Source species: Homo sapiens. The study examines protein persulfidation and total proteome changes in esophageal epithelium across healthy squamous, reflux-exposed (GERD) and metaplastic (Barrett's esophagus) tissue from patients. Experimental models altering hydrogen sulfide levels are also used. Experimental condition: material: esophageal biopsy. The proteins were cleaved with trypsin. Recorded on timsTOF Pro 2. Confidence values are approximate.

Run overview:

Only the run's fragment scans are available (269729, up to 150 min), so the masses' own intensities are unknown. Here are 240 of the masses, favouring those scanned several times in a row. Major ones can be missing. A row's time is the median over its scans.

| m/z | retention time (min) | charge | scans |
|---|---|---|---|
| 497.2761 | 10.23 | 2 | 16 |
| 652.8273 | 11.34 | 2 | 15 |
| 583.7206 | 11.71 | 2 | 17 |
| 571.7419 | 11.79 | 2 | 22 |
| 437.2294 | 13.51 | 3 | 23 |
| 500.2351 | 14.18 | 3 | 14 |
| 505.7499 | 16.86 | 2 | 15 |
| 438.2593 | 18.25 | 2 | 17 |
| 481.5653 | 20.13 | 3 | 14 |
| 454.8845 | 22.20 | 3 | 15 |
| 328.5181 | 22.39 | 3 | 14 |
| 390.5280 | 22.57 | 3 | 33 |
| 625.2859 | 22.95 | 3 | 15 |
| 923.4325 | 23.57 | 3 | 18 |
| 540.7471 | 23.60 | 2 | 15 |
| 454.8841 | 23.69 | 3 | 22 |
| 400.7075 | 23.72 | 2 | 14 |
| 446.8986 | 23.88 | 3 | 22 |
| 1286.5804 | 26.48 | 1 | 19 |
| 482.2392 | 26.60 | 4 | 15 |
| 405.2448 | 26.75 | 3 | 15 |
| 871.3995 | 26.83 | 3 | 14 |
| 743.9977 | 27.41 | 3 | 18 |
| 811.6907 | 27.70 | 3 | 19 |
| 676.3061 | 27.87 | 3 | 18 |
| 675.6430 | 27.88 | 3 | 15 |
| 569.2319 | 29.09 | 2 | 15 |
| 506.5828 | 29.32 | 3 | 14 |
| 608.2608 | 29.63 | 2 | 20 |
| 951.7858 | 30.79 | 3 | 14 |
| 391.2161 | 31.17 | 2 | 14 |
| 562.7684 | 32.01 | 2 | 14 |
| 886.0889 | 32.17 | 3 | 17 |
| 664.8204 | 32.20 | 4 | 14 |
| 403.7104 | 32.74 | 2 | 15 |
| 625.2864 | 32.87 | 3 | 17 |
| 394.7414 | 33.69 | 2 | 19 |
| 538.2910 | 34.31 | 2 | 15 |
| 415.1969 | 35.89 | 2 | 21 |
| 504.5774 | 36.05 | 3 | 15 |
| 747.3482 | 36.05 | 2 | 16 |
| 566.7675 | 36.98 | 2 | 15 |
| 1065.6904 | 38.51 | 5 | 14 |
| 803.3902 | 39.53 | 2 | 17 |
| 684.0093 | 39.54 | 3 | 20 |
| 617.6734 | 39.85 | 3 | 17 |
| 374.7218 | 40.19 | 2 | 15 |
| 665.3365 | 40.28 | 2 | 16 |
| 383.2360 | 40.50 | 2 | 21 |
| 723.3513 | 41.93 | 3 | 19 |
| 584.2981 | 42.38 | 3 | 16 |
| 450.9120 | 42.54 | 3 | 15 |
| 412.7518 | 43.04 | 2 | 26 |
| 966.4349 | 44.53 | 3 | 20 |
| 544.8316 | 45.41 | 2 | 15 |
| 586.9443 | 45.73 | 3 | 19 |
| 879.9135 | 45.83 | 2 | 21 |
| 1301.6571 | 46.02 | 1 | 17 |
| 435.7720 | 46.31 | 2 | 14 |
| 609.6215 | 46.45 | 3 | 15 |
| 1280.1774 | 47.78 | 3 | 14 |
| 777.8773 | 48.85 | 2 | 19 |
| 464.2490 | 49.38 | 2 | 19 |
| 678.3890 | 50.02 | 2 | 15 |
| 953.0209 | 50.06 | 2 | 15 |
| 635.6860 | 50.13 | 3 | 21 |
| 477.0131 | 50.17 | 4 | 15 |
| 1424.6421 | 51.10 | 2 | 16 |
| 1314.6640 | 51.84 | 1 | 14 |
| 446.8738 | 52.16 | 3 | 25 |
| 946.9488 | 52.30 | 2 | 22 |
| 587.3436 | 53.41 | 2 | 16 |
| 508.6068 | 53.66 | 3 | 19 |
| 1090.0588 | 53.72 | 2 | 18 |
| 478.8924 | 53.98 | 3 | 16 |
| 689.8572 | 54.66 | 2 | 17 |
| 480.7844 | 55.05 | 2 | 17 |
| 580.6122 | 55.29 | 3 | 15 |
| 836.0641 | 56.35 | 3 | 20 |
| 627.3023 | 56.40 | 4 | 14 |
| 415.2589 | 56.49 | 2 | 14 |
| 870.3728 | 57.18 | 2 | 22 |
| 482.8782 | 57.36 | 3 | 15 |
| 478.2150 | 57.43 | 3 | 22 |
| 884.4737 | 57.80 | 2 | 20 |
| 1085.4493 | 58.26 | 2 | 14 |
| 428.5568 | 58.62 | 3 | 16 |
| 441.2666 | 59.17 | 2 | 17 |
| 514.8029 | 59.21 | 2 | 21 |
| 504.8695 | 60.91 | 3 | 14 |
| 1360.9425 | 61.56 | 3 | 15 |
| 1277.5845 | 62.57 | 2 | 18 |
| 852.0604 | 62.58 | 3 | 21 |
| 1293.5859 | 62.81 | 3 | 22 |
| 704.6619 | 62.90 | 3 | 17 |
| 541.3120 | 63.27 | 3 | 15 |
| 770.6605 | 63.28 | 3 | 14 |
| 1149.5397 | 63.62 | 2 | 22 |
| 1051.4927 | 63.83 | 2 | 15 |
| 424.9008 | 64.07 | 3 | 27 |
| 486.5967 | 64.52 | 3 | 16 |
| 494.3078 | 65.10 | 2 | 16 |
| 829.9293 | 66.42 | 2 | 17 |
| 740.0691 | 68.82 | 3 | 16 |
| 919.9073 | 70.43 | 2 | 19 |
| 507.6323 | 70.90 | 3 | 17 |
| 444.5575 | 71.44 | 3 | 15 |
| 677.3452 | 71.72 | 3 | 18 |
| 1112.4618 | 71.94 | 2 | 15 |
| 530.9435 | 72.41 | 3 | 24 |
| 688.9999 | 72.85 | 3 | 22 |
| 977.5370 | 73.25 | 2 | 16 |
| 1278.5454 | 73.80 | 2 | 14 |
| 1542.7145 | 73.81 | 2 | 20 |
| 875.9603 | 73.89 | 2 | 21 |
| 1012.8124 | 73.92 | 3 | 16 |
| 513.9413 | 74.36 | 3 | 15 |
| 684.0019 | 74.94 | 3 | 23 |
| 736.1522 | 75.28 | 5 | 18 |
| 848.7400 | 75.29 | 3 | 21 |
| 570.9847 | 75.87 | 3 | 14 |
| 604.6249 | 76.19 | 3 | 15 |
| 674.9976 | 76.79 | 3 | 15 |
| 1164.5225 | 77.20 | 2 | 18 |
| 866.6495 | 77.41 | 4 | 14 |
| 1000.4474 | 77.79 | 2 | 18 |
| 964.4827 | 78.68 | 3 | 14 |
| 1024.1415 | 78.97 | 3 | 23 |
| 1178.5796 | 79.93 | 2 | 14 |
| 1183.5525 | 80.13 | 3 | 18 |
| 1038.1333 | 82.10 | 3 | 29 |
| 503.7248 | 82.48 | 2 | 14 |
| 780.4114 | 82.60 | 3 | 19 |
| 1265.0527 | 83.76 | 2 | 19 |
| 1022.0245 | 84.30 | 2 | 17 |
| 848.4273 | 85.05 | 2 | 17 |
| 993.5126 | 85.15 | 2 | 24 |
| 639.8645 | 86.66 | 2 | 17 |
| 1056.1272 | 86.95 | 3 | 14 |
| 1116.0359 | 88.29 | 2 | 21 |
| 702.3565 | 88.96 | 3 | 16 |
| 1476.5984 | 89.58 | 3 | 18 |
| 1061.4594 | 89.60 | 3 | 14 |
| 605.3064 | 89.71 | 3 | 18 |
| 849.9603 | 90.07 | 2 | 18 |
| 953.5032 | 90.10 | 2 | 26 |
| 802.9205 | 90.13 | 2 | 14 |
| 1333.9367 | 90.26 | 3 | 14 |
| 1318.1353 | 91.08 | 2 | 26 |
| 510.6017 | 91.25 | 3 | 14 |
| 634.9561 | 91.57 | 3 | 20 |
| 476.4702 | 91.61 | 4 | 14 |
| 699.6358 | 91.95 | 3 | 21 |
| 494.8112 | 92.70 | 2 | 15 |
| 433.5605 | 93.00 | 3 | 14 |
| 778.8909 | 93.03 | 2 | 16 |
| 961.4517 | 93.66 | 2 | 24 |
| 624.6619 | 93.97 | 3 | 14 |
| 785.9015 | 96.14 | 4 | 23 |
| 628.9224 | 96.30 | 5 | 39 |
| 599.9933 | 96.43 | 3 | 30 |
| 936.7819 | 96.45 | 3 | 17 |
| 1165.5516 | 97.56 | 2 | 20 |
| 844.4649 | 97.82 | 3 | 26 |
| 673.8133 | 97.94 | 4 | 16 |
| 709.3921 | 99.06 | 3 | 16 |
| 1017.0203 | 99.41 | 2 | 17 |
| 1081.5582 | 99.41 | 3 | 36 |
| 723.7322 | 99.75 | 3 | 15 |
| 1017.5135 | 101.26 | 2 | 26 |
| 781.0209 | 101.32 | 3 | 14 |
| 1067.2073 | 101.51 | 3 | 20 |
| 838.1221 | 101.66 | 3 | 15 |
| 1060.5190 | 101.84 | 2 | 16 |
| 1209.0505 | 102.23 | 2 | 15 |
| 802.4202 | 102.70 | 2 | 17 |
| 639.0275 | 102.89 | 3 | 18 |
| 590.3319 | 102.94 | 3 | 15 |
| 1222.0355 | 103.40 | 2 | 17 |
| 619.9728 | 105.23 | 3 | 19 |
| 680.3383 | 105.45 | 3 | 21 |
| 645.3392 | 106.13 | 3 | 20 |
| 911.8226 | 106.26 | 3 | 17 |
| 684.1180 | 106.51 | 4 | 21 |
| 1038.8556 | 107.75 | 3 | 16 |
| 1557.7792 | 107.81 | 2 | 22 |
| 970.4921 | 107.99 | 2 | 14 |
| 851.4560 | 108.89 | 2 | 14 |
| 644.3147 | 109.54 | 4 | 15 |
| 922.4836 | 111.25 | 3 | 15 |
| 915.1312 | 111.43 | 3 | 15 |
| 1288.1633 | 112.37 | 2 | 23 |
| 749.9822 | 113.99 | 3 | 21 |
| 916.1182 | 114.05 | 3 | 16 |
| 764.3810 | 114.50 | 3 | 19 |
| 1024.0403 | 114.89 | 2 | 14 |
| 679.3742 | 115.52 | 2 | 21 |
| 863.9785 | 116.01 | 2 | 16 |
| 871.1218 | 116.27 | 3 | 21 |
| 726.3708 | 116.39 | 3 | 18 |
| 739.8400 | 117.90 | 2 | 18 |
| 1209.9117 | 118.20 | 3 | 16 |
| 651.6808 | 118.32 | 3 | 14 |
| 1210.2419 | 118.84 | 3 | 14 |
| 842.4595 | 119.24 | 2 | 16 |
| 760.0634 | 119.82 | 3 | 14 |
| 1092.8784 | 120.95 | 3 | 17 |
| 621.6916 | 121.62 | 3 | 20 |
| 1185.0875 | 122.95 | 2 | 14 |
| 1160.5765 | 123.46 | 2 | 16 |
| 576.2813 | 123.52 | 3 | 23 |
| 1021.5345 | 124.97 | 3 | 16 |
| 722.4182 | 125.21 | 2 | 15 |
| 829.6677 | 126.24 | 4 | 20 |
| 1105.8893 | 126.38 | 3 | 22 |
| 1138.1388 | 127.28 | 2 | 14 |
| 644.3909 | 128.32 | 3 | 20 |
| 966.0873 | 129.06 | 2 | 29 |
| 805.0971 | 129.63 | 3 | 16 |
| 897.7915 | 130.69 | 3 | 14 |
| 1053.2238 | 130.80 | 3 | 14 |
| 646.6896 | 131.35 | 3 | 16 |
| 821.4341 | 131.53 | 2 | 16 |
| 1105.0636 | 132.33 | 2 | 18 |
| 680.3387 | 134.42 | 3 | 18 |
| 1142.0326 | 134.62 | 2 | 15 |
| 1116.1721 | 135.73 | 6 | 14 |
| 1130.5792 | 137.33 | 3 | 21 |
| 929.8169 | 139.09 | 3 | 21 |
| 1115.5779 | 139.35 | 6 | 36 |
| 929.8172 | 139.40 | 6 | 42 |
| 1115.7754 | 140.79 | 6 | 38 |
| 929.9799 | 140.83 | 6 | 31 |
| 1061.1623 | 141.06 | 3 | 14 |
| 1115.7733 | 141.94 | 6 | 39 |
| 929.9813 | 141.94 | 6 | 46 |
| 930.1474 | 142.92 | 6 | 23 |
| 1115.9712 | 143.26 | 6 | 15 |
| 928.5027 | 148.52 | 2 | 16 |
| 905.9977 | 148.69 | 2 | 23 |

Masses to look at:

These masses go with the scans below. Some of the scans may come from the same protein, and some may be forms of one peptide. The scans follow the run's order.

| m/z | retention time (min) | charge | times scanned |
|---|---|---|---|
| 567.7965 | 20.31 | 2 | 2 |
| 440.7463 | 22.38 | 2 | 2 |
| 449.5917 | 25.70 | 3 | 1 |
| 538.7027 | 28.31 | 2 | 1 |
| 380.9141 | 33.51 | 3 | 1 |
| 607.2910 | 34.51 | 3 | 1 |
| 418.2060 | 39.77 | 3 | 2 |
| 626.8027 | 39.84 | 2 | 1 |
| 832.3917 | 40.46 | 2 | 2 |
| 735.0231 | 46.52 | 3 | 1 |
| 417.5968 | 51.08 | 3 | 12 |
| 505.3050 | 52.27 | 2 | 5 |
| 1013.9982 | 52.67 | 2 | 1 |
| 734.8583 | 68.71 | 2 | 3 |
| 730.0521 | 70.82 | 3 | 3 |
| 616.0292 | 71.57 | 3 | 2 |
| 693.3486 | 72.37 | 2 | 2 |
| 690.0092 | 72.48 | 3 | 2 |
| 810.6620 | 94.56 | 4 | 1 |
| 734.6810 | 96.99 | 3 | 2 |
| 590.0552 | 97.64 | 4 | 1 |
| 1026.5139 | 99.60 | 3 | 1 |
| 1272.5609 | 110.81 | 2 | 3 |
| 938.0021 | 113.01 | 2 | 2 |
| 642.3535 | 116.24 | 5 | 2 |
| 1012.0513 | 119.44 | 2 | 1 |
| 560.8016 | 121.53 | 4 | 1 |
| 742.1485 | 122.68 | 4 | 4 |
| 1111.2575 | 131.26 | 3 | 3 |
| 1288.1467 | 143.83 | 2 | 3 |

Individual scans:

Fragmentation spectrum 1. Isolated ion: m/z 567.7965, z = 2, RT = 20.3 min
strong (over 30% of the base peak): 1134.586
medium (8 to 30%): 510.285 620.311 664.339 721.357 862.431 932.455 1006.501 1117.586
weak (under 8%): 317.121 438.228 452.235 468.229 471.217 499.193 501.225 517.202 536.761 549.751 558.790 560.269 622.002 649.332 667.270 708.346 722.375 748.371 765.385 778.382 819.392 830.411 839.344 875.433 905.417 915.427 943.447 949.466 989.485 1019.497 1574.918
Labelled peaks:
y6 664.339
y7 +T 765.385
y8 +P 862.431
y9 +S 949.466
y10 +G 1006.501
y7-NH3 748.371
y9-NH3 932.455
b10-NH3 943.447
parent-H2O^2 558.790
parent 1134.586
Proposed peptide: KGSPTPGFSTR
Confidence in the match: 0.99
Source protein: Protein FAM83H (FAM83H, Q6ZRV2)
Looks chimeric with: GM[Oxidation]GPGTPAGYGR/2 at m/z 568.76, with b6 517.202, y6 620.311, y7 721.357, y8 778.382, y9 875.433

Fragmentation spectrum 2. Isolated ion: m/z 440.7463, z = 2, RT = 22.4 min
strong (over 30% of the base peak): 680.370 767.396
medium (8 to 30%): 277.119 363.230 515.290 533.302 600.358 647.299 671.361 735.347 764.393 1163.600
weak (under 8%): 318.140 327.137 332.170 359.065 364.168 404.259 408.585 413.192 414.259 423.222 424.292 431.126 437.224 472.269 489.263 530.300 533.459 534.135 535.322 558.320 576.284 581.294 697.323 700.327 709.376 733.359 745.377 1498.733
Labelled peaks:
y3 +TKR 404.259
y4 +E 533.302
y5 +F 680.370
y6 +S 767.396
y4-H2O 515.290
FE internal 277.119
Proposed peptide: LSFETKR
Confidence in the match: 0.98
Source protein: CD109 antigen (CD109, Q6YHK3)

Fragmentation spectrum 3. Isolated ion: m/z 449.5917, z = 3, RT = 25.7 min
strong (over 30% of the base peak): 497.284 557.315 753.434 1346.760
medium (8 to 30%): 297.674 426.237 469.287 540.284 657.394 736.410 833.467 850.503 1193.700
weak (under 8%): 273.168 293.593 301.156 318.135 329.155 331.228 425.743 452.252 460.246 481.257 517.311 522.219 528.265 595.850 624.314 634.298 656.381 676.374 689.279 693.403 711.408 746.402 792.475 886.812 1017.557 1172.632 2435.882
Labelled peaks:
y4 557.315
y5 +V 656.381
y6 +P 753.434
y7 +P 850.503
y7^2 425.743
b3 +RGS 301.156
b5 +PV 497.284
b6^2 +P 297.674
b11 1172.632
y4-NH3 540.284
y6-NH3 736.410
y7-NH3 833.467
a3 273.168
a5 469.287
parent 1346.760
PPVPER internal 676.374
Proposed peptide: RGSPVPPVPERR
Confidence in the match: 0.99
Source protein: Protein FAM83H (FAM83H, Q6ZRV2)

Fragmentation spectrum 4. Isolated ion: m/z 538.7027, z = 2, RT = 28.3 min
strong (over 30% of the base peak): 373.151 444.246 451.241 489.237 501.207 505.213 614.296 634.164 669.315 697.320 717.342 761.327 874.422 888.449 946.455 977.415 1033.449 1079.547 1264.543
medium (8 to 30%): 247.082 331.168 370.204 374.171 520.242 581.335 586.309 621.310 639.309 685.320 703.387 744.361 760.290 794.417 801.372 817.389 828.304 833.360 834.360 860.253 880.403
Labelled peaks: none made
Proposed peptide: not identified

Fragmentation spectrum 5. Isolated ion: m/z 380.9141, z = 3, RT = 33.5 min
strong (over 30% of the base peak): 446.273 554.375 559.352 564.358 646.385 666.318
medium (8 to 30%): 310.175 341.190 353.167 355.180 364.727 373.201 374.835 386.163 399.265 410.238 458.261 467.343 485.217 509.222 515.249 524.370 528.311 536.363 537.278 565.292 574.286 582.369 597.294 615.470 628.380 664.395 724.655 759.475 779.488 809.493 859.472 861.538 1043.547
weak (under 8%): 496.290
Labelled peaks:
y4 446.273
y5 +L 559.352
y6 +S 646.385
y7 +L 759.475
b5 582.369
y6-H2O 628.380
b5-H2O 564.358
a5 554.375
Proposed peptide: RKPLSLGITR
Confidence in the match: 0.90
Source protein: NACHT, LRR and PYD domains-containing protein 2 (NLRP2, Q9NX02)

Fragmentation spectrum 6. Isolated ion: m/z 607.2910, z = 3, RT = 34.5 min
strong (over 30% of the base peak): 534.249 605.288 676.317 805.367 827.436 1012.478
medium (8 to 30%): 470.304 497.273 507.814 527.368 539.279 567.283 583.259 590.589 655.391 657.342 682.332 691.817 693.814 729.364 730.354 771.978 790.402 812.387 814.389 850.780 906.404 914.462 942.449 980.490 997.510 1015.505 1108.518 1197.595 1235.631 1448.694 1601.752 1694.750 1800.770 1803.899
Labelled peaks:
y4 534.249
y5 +A 605.288
y6 +A 676.317
y7 +E 805.367
y8 +T 906.404
y11^2 +GDS 583.259
b4 470.304
b6 +GQ 655.391
b8 +GD 827.436
b9 +S 914.462
b10 +T 1015.505
b10-H2O 997.510
b12-H2O 1197.595
b16-H2O^2 814.389
Proposed peptide: RLSLGQGDSTEAATEER
Confidence in the match: 0.99
Source protein: Protein FAM83H (FAM83H, Q6ZRV2)

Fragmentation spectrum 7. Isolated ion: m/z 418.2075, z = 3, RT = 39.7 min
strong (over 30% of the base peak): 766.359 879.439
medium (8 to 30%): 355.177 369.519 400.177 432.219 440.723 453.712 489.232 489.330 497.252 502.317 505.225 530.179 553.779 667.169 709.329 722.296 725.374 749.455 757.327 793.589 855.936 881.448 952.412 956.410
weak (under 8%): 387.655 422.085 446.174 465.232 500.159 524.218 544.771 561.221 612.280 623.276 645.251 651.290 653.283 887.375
Labelled peaks:
y4 497.252
y5 +D 612.280
y6 +P 709.329
y6^2 355.177
y7 +G 766.359
y8 +L 879.439
Proposed peptide: FPELGPDGHQR
Confidence in the match: 0.99
Source protein: Protein FAM83H (FAM83H, Q6ZRV2)

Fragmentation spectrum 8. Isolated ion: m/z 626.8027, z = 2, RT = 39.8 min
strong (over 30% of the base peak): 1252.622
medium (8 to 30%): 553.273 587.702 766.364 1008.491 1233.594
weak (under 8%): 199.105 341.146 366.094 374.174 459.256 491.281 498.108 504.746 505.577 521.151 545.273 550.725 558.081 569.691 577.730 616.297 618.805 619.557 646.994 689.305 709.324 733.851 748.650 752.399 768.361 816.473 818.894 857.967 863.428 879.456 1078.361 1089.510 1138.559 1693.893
Same neutral mass as scan 7, at another charge and at about the same time. Recurring here: scan 7's y6, y7 and y8.
Labelled peaks:
y6 709.324
y7 +G 766.364
y8 +L 879.456
y9 +E 1008.491
y9^2 504.746
y10^2 +P 553.273
b3 +FPE 374.174
parent 1252.622
Proposed peptide: FPELGPDGHQR
Confidence in the match: 0.99
Source protein: Protein FAM83H (FAM83H, Q6ZRV2)

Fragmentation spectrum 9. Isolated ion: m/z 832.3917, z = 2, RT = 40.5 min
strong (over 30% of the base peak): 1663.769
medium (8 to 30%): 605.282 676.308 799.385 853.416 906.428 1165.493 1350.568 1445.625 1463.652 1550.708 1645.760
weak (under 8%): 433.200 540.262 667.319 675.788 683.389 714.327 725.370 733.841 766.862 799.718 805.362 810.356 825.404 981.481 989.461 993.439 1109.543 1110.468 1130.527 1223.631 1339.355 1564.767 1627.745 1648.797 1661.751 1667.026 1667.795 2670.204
Labelled peaks:
y3 +EER 433.200
y5 +AT 605.282
y7 +EA 805.362
y8 +T 906.428
y9 +S 993.439
y11 +GD 1165.493
y13 +GQ 1350.568
y13^2 675.788
y14 +L 1463.652
y15 +S 1550.708
b12 1130.527
y14-H2O 1445.625
parent 1663.769
Proposed peptide: LSLGQGDSTEAATEER
Confidence in the match: 0.99
Source protein: Protein FAM83H (FAM83H, Q6ZRV2)

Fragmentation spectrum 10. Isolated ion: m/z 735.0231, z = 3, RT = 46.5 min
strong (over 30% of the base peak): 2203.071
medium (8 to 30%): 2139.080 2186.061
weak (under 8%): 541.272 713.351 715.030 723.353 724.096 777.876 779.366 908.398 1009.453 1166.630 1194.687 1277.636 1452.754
Labelled peaks:
y7 779.366
y8 +E 908.398
y9 +T 1009.453
b10^2 541.272
b12-H2O 1277.636
parent 2203.071
Proposed peptide: IRDPNQGGKDITEEIM[Oxidation]SGAR
Confidence in the match: 0.60
Source protein: Eukaryotic translation initiation factor 4 gamma 1 (EIF4G1, Q04637), if the peptide is right

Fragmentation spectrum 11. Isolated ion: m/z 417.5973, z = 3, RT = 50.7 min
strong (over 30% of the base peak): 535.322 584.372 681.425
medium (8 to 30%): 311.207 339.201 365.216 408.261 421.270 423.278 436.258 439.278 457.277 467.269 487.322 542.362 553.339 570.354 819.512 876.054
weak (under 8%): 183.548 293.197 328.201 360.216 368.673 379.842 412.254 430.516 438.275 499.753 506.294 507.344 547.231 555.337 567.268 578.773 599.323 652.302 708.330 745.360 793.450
Labelled peaks:
y5 487.322
y6 +P 584.372
y7 +P 681.425
b4 457.277
b5 +L 570.354
b5-NH3 553.339
a5 542.362
PGLA internal 339.201
LPPG internal 365.216
PPGLAV internal 535.322
Proposed peptide: LKQSLPPGLAVK
Confidence in the match: 0.90
Source protein: Large ribosomal subunit protein eL38 (RPL38, P63173)

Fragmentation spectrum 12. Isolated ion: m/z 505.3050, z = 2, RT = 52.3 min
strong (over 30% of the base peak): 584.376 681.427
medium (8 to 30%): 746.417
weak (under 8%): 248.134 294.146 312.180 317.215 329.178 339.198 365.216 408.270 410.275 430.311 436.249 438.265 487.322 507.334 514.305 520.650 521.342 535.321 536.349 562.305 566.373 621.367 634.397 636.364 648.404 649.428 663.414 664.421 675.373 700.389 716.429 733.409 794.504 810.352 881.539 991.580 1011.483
Against scan 11, the neutral mass is about 241.17 Da lighter. Recurring here: that scan's y5, y6 and y7. Moved by the same mass: that scan's b5 to 329.178 (b3 here).
Labelled peaks:
y3 +AVK 317.215
y5 +GL 487.322
y6 +P 584.376
y7 +P 681.427
y8 +L 794.504
y9 +S 881.539
b3 +QSL 329.178
b6-H2O 562.305
b7-H2O 675.373
b8-H2O 746.417
PGLA internal 339.198
LPPG internal 365.216
PPGLA internal 436.249
PGLAV internal 438.265
PPGLAV internal 535.321
Proposed peptide: QSLPPGLAVK
Confidence in the match: 0.99
Source protein: Large ribosomal subunit protein eL38 (RPL38, P63173)

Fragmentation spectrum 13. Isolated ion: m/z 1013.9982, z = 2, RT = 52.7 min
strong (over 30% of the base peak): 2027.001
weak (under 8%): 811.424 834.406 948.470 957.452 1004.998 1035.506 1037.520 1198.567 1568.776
Labelled peaks:
y8 948.470
y9 +S 1035.506
y10 +Y 1198.567
y18^2 957.452
b9-H2O 811.424
parent-H2O^2 1004.998
parent 2027.001
Proposed peptide: LSSATANALYSSNLRDDTK
Confidence in the match: 0.60
Source protein: Protein FAM83H (FAM83H, Q6ZRV2), if the peptide is right

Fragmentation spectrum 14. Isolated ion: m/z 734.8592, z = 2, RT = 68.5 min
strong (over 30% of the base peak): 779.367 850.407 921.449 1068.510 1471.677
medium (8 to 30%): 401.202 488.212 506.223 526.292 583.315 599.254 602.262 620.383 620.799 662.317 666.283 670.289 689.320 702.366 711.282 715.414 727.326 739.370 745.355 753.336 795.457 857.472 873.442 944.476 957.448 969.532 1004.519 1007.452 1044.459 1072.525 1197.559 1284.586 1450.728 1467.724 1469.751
Labelled peaks:
y5 666.283
y6 +L 779.367
y7 +A 850.407
y8 +A 921.449
y9 +F 1068.510
y10 +E 1197.559
y11 +S 1284.586
b4 401.202
y9-CH4SO 1004.519
Proposed peptide: ALSEFAALM[Oxidation]NTER
Confidence in the match: 0.99
Source protein: CD109 antigen (CD109, Q6YHK3)

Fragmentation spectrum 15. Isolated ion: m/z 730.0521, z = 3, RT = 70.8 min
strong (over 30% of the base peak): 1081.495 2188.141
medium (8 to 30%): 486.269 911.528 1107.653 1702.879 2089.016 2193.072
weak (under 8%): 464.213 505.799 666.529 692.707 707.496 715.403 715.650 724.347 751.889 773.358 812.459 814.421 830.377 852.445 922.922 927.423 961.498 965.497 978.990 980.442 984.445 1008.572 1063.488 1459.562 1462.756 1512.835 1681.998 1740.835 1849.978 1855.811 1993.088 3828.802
Labelled peaks:
y8 773.358
y9 +G 830.377
y10 +P 927.423
y10^2 464.213
y11 +G 984.445
y12 +P 1081.495
y18 1702.879
y19 +F 1849.978
b5 486.269
b8 +PTK 812.459
b9 +V 911.528
b10 +P 1008.572
b11 +V 1107.653
y12-H2O 1063.488
parent 2188.141
Proposed peptide: VPAAFPTKVPVPGPGSGGNGPER
Confidence in the match: 0.90
Source protein: Protein FAM83H (FAM83H, Q6ZRV2)

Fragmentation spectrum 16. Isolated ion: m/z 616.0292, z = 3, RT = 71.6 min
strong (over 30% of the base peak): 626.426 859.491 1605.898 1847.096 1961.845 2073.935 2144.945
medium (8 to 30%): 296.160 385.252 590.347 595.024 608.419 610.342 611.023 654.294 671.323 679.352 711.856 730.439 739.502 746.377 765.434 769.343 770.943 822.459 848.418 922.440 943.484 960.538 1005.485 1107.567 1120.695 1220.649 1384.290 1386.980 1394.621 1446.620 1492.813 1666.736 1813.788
Labelled peaks:
y6 730.439
y7 +E 859.491
y8 +T 960.538
y9 +M[Oxidation] 1107.567
y10 +L 1220.649
b6 626.426
b7 +L 739.502
b6-H2O 608.419
parent-NH3^3 610.342
Proposed peptide: KIIATVLM[Oxidation]TEDIKLNK
Confidence in the match: 0.90
Source protein: Eukaryotic translation initiation factor 4 gamma 1 (EIF4G1, Q04637)

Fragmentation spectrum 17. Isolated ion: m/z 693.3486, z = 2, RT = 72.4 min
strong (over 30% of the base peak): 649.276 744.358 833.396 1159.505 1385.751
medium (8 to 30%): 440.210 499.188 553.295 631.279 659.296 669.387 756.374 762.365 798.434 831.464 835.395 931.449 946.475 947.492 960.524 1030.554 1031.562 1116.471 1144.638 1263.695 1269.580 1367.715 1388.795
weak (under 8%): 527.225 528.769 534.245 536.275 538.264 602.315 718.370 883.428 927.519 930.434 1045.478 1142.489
Labelled peaks:
y4 534.245
y5 +D 649.276
y6 +I 762.365
y7 +A 833.396
y8 +L 946.475
b4 440.210
b5 +L 553.295
y5-H2O 631.279
y6-H2O 744.358
y9-H2O^2 528.769
b5-NH3 536.275
Proposed peptide: [Gln->pyro-Glu]-QVTQLAIDTEER
Confidence in the match: 0.90
Source protein: Eukaryotic translation initiation factor 4 gamma 1 (EIF4G1, Q04637)

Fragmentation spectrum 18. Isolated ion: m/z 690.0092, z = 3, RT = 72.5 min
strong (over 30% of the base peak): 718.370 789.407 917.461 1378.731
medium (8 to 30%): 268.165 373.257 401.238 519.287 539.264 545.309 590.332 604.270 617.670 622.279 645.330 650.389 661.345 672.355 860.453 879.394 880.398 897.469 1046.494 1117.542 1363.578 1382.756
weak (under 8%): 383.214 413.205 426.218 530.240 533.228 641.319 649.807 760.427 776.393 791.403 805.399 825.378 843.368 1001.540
Labelled peaks:
y5 519.287
y7 +AA 661.345
y8 +G 718.370
y9 +A 789.407
y10 +A 860.453
y11 +G 917.461
y12 +E 1046.494
y13 +A 1117.542
b4 401.238
y18-H2O^2 825.378
b8-H2O 805.399
Proposed peptide: SSLIFSTSQAEGAAGAAAATEK
Confidence in the match: 0.90
Source protein: Protein FAM83H (FAM83H, Q6ZRV2)

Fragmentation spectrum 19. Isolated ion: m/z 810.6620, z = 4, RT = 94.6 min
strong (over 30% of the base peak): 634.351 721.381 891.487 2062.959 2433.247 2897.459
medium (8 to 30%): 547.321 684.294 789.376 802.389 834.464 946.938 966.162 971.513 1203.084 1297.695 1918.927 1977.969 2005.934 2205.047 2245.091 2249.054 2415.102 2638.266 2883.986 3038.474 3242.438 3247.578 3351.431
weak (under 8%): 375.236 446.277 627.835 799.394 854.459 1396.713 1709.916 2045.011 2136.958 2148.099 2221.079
Labelled peaks: none made
Proposed peptide: no peptide assigned

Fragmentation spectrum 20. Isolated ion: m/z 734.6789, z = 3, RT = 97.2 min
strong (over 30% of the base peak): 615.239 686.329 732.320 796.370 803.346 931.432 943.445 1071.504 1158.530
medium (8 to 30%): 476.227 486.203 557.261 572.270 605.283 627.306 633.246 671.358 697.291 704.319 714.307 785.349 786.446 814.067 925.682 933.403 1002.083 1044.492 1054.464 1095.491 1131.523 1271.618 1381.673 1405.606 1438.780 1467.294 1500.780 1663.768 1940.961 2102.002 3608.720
Labelled peaks:
y6 796.370
y7 +F 943.445
y8 +Q 1071.504
y9 +S 1158.530
y10 +L 1271.618
b5 633.246
b6 +V 732.320
b7 +A 803.346
b8 +Q 931.432
b9 +L 1044.492
b10 +S 1131.523
y8-NH3 1054.464
y10-H2O^2 627.306
y11-H2O 1381.673
b4-H2O 486.203
b5-H2O 615.239
b6-H2O 714.307
b7-H2O 785.349
Proposed peptide: EVM[Oxidation]QEVAQLSQFDEELYK
Confidence in the match: 0.90
Source protein: Serine--tRNA ligase, cytoplasmic (SARS1, P49591)

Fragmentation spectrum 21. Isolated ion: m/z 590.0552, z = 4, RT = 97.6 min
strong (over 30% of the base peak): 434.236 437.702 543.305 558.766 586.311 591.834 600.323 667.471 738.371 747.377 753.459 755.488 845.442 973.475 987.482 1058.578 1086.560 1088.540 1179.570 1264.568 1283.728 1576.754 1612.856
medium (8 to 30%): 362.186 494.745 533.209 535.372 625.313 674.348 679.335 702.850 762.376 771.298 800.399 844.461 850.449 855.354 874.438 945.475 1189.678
Labelled peaks:
y6 753.459
y13 1612.856
b8 973.475
b9 +L 1086.560
b10^2 +L 600.323
b12^2 +M[Oxidation]E 738.371
a8 945.475
HEEH internal 533.209
Proposed peptide: VLHEEHVELLM[Oxidation]EEFAFLKK
Confidence in the match: 0.90
Source protein: Biliverdin reductase A (BLVRA, P53004)

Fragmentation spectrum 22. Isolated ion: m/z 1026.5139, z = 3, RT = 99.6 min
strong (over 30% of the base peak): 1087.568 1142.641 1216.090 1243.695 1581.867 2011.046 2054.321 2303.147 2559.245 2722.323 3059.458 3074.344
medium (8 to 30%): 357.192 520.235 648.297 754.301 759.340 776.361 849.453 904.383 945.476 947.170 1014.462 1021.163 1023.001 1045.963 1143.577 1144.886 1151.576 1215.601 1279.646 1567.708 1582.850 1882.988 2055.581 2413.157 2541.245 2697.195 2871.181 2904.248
Labelled peaks:
y10 1142.641
y11 +T 1243.695
y14 +PQL 1581.867
y16 +WD 1882.988
y17 +Q 2011.046
y18^2 +Y 1087.568
y19^2 +Q 1151.576
y20^2 +Q 1215.601
y21^2 +Q 1279.646
b4 520.235
b5 +Q 648.297
b6 +Q 776.361
y20-NH3 2413.157
y21-NH3 2541.245
b6-NH3 759.340
Proposed peptide: DQLYQQQYQWDPQLTPARPQGLFEK
Confidence in the match: 0.90
Source protein: Protein FAM83H (FAM83H, Q6ZRV2)

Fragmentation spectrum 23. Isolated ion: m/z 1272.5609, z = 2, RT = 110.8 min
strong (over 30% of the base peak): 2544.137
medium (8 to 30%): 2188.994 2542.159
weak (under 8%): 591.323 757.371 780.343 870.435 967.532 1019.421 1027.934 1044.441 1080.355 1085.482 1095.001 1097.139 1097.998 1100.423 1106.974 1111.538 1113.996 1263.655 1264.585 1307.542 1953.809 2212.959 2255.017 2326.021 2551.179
Labelled peaks:
y16 1953.809
y17^2 +T 1027.934
y20 +TGI 2326.021
b6 591.323
b10 1111.538
y17-NH3^2 1019.421
parent 2544.137
Proposed peptide: FATGITPFEFENM[Oxidation]AESTGM[Oxidation]YLR
Confidence in the match: 0.60
Source protein: Zinc finger CCHC domain-containing protein 8 (ZCCHC8, Q6NZY4), if the peptide is right

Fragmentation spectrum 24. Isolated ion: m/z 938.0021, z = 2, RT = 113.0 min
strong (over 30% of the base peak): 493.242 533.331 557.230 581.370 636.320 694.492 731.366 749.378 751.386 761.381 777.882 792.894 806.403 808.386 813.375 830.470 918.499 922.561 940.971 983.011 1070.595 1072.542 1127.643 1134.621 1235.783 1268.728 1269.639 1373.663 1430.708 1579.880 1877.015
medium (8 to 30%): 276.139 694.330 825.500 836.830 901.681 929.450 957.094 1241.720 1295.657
Labelled peaks:
y7 830.470
b6 749.378
b7 +G 806.403
b6-H2O 731.366
Proposed peptide: LFEM[Oxidation]VLGPAAYNVPLPK
Confidence in the match: 0.60
Close rivals: RNLDIERPTYTNLNR (confidence 0.05)
Source protein: MICOS complex subunit MIC60 (IMMT, Q16891), if the peptide is right

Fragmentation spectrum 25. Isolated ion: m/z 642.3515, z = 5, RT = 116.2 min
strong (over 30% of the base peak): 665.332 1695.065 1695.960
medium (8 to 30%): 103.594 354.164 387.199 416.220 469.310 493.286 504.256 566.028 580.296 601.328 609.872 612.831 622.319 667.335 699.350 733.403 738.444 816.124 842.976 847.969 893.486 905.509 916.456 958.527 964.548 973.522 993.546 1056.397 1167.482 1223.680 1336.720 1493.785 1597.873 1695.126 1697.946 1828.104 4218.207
Labelled peaks:
y8 958.527
y11 +PAP 1223.680
y14 +FVK 1597.873
y15^2 +P 847.969
b5 665.332
b8 +PPG 916.456
y24-NH3^2 1336.720
Proposed peptide: LKEFM[Oxidation]PPGLQELIPFVKPAPIEQEPSKK isolated at M+1
Confidence in the match: 0.35
Close rivals: LKEFM[Oxidation]PPGLQ[Deamidated]ELIPFVKPAPIEQEPSKK (confidence 0.20)
Source protein: Serine--tRNA ligase, cytoplasmic (SARS1, P49591), if the peptide is right

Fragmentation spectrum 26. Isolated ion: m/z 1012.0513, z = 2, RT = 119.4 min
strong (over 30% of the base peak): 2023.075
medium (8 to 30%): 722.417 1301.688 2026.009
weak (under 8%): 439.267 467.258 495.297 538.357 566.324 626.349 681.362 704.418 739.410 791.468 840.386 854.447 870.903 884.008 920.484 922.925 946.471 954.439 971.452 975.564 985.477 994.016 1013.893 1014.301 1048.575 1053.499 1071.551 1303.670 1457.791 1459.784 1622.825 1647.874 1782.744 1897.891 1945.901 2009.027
Labelled peaks:
y8 920.484
y13 1301.688
y15 +GV 1457.791
y18^2 +PLV 884.008
b6 467.258
b7 +V 566.324
b9 +GV 722.417
b12 +PGV 975.564
b9-H2O 704.418
a6 439.267
Proposed peptide: AGAGPLVGVPGVGAPTPFSFPK
Confidence in the match: 0.90
Source protein: Protein FAM83H (FAM83H, Q6ZRV2)

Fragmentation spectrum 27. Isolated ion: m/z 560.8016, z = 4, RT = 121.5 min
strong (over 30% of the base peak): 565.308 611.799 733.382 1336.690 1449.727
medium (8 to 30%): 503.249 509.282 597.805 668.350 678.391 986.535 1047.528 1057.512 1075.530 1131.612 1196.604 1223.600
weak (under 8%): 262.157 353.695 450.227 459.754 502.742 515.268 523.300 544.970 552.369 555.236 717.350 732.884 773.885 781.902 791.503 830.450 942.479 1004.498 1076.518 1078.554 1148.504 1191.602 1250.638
Labelled peaks:
y5 565.308
y6 +I 678.391
b6 733.382
b9 +PSS 1004.498
b9^2 502.742
b10 +A 1075.530
b11^2 +F 611.799
b12^2 +L 668.350
b13 +N 1449.727
b14^2 +L 781.902
b8-H2O^2 450.227
b10-H2O 1057.512
a10 1047.528
Proposed peptide: DLRNPHPSSAFLNLIGFVSR
Confidence in the match: 0.90
Source protein: Biliverdin reductase A (BLVRA, P53004)

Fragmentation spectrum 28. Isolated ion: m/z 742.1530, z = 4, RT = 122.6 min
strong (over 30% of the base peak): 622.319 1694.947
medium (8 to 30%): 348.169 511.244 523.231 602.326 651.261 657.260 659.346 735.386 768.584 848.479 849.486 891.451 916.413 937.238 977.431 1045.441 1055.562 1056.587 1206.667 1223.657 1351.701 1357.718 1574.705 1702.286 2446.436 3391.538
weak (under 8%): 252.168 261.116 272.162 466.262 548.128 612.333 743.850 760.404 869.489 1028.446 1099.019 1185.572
Labelled peaks:
y9 1055.562
y11 +PA 1223.657
y11^2 612.333
y15 1694.947
b8 916.413
b6-H2O 657.260
b9-NH3 1028.446
PPGLQE internal 622.319
Proposed peptide: EFM[Oxidation]PPGLQELIPFVKPAPIEQEPSKK
Confidence in the match: 0.60
Source protein: Serine--tRNA ligase, cytoplasmic (SARS1, P49591), if the peptide is right

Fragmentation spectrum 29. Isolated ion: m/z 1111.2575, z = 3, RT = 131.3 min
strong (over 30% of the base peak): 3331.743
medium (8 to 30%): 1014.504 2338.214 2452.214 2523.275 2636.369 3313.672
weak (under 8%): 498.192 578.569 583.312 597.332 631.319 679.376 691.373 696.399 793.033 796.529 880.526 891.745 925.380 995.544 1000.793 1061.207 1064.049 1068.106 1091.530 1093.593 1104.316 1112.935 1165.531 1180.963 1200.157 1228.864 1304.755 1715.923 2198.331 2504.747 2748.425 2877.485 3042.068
Labelled peaks:
y17^2 1014.504
y18^2 +V 1064.049
y21 +DPL 2452.214
y22 +A 2523.275
y23 +L 2636.369
y25 +QL 2877.485
b5 583.312
b6 +L 696.399
b8 +LA 880.526
b9 +D 995.544
b12 +PLV 1304.755
b6-NH3 679.376
parent 3331.743
Proposed peptide: LVNQQLLADPLVPPQLTIKDFYM[Oxidation]TDSISR
Confidence in the match: 0.90
Source protein: NADH-ubiquinone oxidoreductase 75 kDa subunit, mitochondrial (NDUFS1, P28331)

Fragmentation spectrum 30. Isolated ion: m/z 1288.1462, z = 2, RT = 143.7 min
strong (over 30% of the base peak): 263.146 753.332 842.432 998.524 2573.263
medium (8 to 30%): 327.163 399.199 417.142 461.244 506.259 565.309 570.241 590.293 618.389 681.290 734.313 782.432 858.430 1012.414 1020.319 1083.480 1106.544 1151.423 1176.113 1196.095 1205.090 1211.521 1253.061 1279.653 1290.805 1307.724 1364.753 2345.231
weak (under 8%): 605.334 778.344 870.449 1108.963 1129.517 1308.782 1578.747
Labelled peaks:
y4 461.244
y9 842.432
y11 +GV 998.524
y14 +PLV 1307.724
y15 +G 1364.753
b6 681.290
b10 1083.480
b12 +GA 1211.521
b7-H2O 734.313
parent-NH3^2 1279.653
GAPT internal 327.163
Proposed peptide: M[Oxidation]DAYALAPYAGAGPLVGVPGVGAPTPF
Confidence in the match: 0.90
Source protein: Protein FAM83H (FAM83H, Q6ZRV2)

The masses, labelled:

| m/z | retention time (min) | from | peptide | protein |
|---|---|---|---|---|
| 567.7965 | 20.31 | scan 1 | KGSPTPGFSTR | FAM83H |
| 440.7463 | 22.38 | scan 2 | LSFETKR | CD109 |
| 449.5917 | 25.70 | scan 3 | RGSPVPPVPERR | FAM83H |
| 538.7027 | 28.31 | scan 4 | no label | - |
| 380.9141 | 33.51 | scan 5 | RKPLSLGITR | NLRP2 |
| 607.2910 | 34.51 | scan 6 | RLSLGQGDSTEAATEER | FAM83H |
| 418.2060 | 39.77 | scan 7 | FPELGPDGHQR | FAM83H |
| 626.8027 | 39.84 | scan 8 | FPELGPDGHQR | FAM83H |
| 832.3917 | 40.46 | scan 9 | LSLGQGDSTEAATEER | FAM83H |
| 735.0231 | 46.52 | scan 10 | IRDPNQGGKDITEEIM[Oxidation]SGAR (uncertain) | EIF4G1, if the peptide is right |
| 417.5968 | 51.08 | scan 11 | LKQSLPPGLAVK | RPL38 |
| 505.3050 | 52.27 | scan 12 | QSLPPGLAVK | RPL38 |
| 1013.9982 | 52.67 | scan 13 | LSSATANALYSSNLRDDTK (uncertain) | FAM83H, if the peptide is right |
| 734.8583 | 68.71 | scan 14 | ALSEFAALM[Oxidation]NTER | CD109 |
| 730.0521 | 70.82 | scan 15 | VPAAFPTKVPVPGPGSGGNGPER | FAM83H |
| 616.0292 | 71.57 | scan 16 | KIIATVLM[Oxidation]TEDIKLNK | EIF4G1 |
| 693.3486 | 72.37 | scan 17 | [Gln->pyro-Glu]-QVTQLAIDTEER | EIF4G1 |
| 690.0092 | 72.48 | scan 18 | SSLIFSTSQAEGAAGAAAATEK | FAM83H |
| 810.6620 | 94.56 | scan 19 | no label | - |
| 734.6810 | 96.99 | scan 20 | EVM[Oxidation]QEVAQLSQFDEELYK | SARS1 |
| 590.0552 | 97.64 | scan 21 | VLHEEHVELLM[Oxidation]EEFAFLKK | BLVRA |
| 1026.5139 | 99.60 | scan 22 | DQLYQQQYQWDPQLTPARPQGLFEK | FAM83H |
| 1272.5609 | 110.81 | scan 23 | FATGITPFEFENM[Oxidation]AESTGM[Oxidation]YLR (uncertain) | ZCCHC8, if the peptide is right |
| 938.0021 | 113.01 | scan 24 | LFEM[Oxidation]VLGPAAYNVPLPK (uncertain) | IMMT, if the peptide is right |
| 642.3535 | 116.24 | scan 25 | LKEFM[Oxidation]PPGLQELIPFVKPAPIEQEPSKK isolated at M+1 (only a guess) | SARS1, if the peptide is right |
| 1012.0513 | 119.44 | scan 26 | AGAGPLVGVPGVGAPTPFSFPK | FAM83H |
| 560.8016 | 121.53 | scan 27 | DLRNPHPSSAFLNLIGFVSR | BLVRA |
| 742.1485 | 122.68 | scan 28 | EFM[Oxidation]PPGLQELIPFVKPAPIEQEPSKK (uncertain) | SARS1, if the peptide is right |
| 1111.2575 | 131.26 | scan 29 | LVNQQLLADPLVPPQLTIKDFYM[Oxidation]TDSISR | NDUFS1 |
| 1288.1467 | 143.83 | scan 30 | M[Oxidation]DAYALAPYAGAGPLVGVPGVGAPTPF | FAM83H |

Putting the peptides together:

- Scans 1, 3, 6, 7, 8, 9, 15, 18, 22, 26 and 30: 10 peptides of Protein FAM83H (FAM83H, Q6ZRV2). These scans cover residues 294-324, 451-475, 497-507, 632-654, 684-705, 879-889, 912-923 and 1001-1017 of its 1179 residues. Scan 13 may belong here too.
- Scans 2 and 14: 2 peptides of CD109 antigen (CD109, Q6YHK3). These scans cover residues 122-128 and 1190-1202 of its 1445 residues.
- Scans 11 and 12: 2 peptides of Large ribosomal subunit protein eL38 (RPL38, P63173). These scans cover residues 56-67 of its 70 residues.
- Scans 16 and 17: 2 peptides of Eukaryotic translation initiation factor 4 gamma 1 (EIF4G1, Q04637). These scans cover residues 714-729 and 782-793 of its 1599 residues. Scan 10 may belong here too.
- Scans 21 and 27: 2 peptides of Biliverdin reductase A (BLVRA, P53004). These scans cover residues 26-45 and 120-138 of its 296 residues.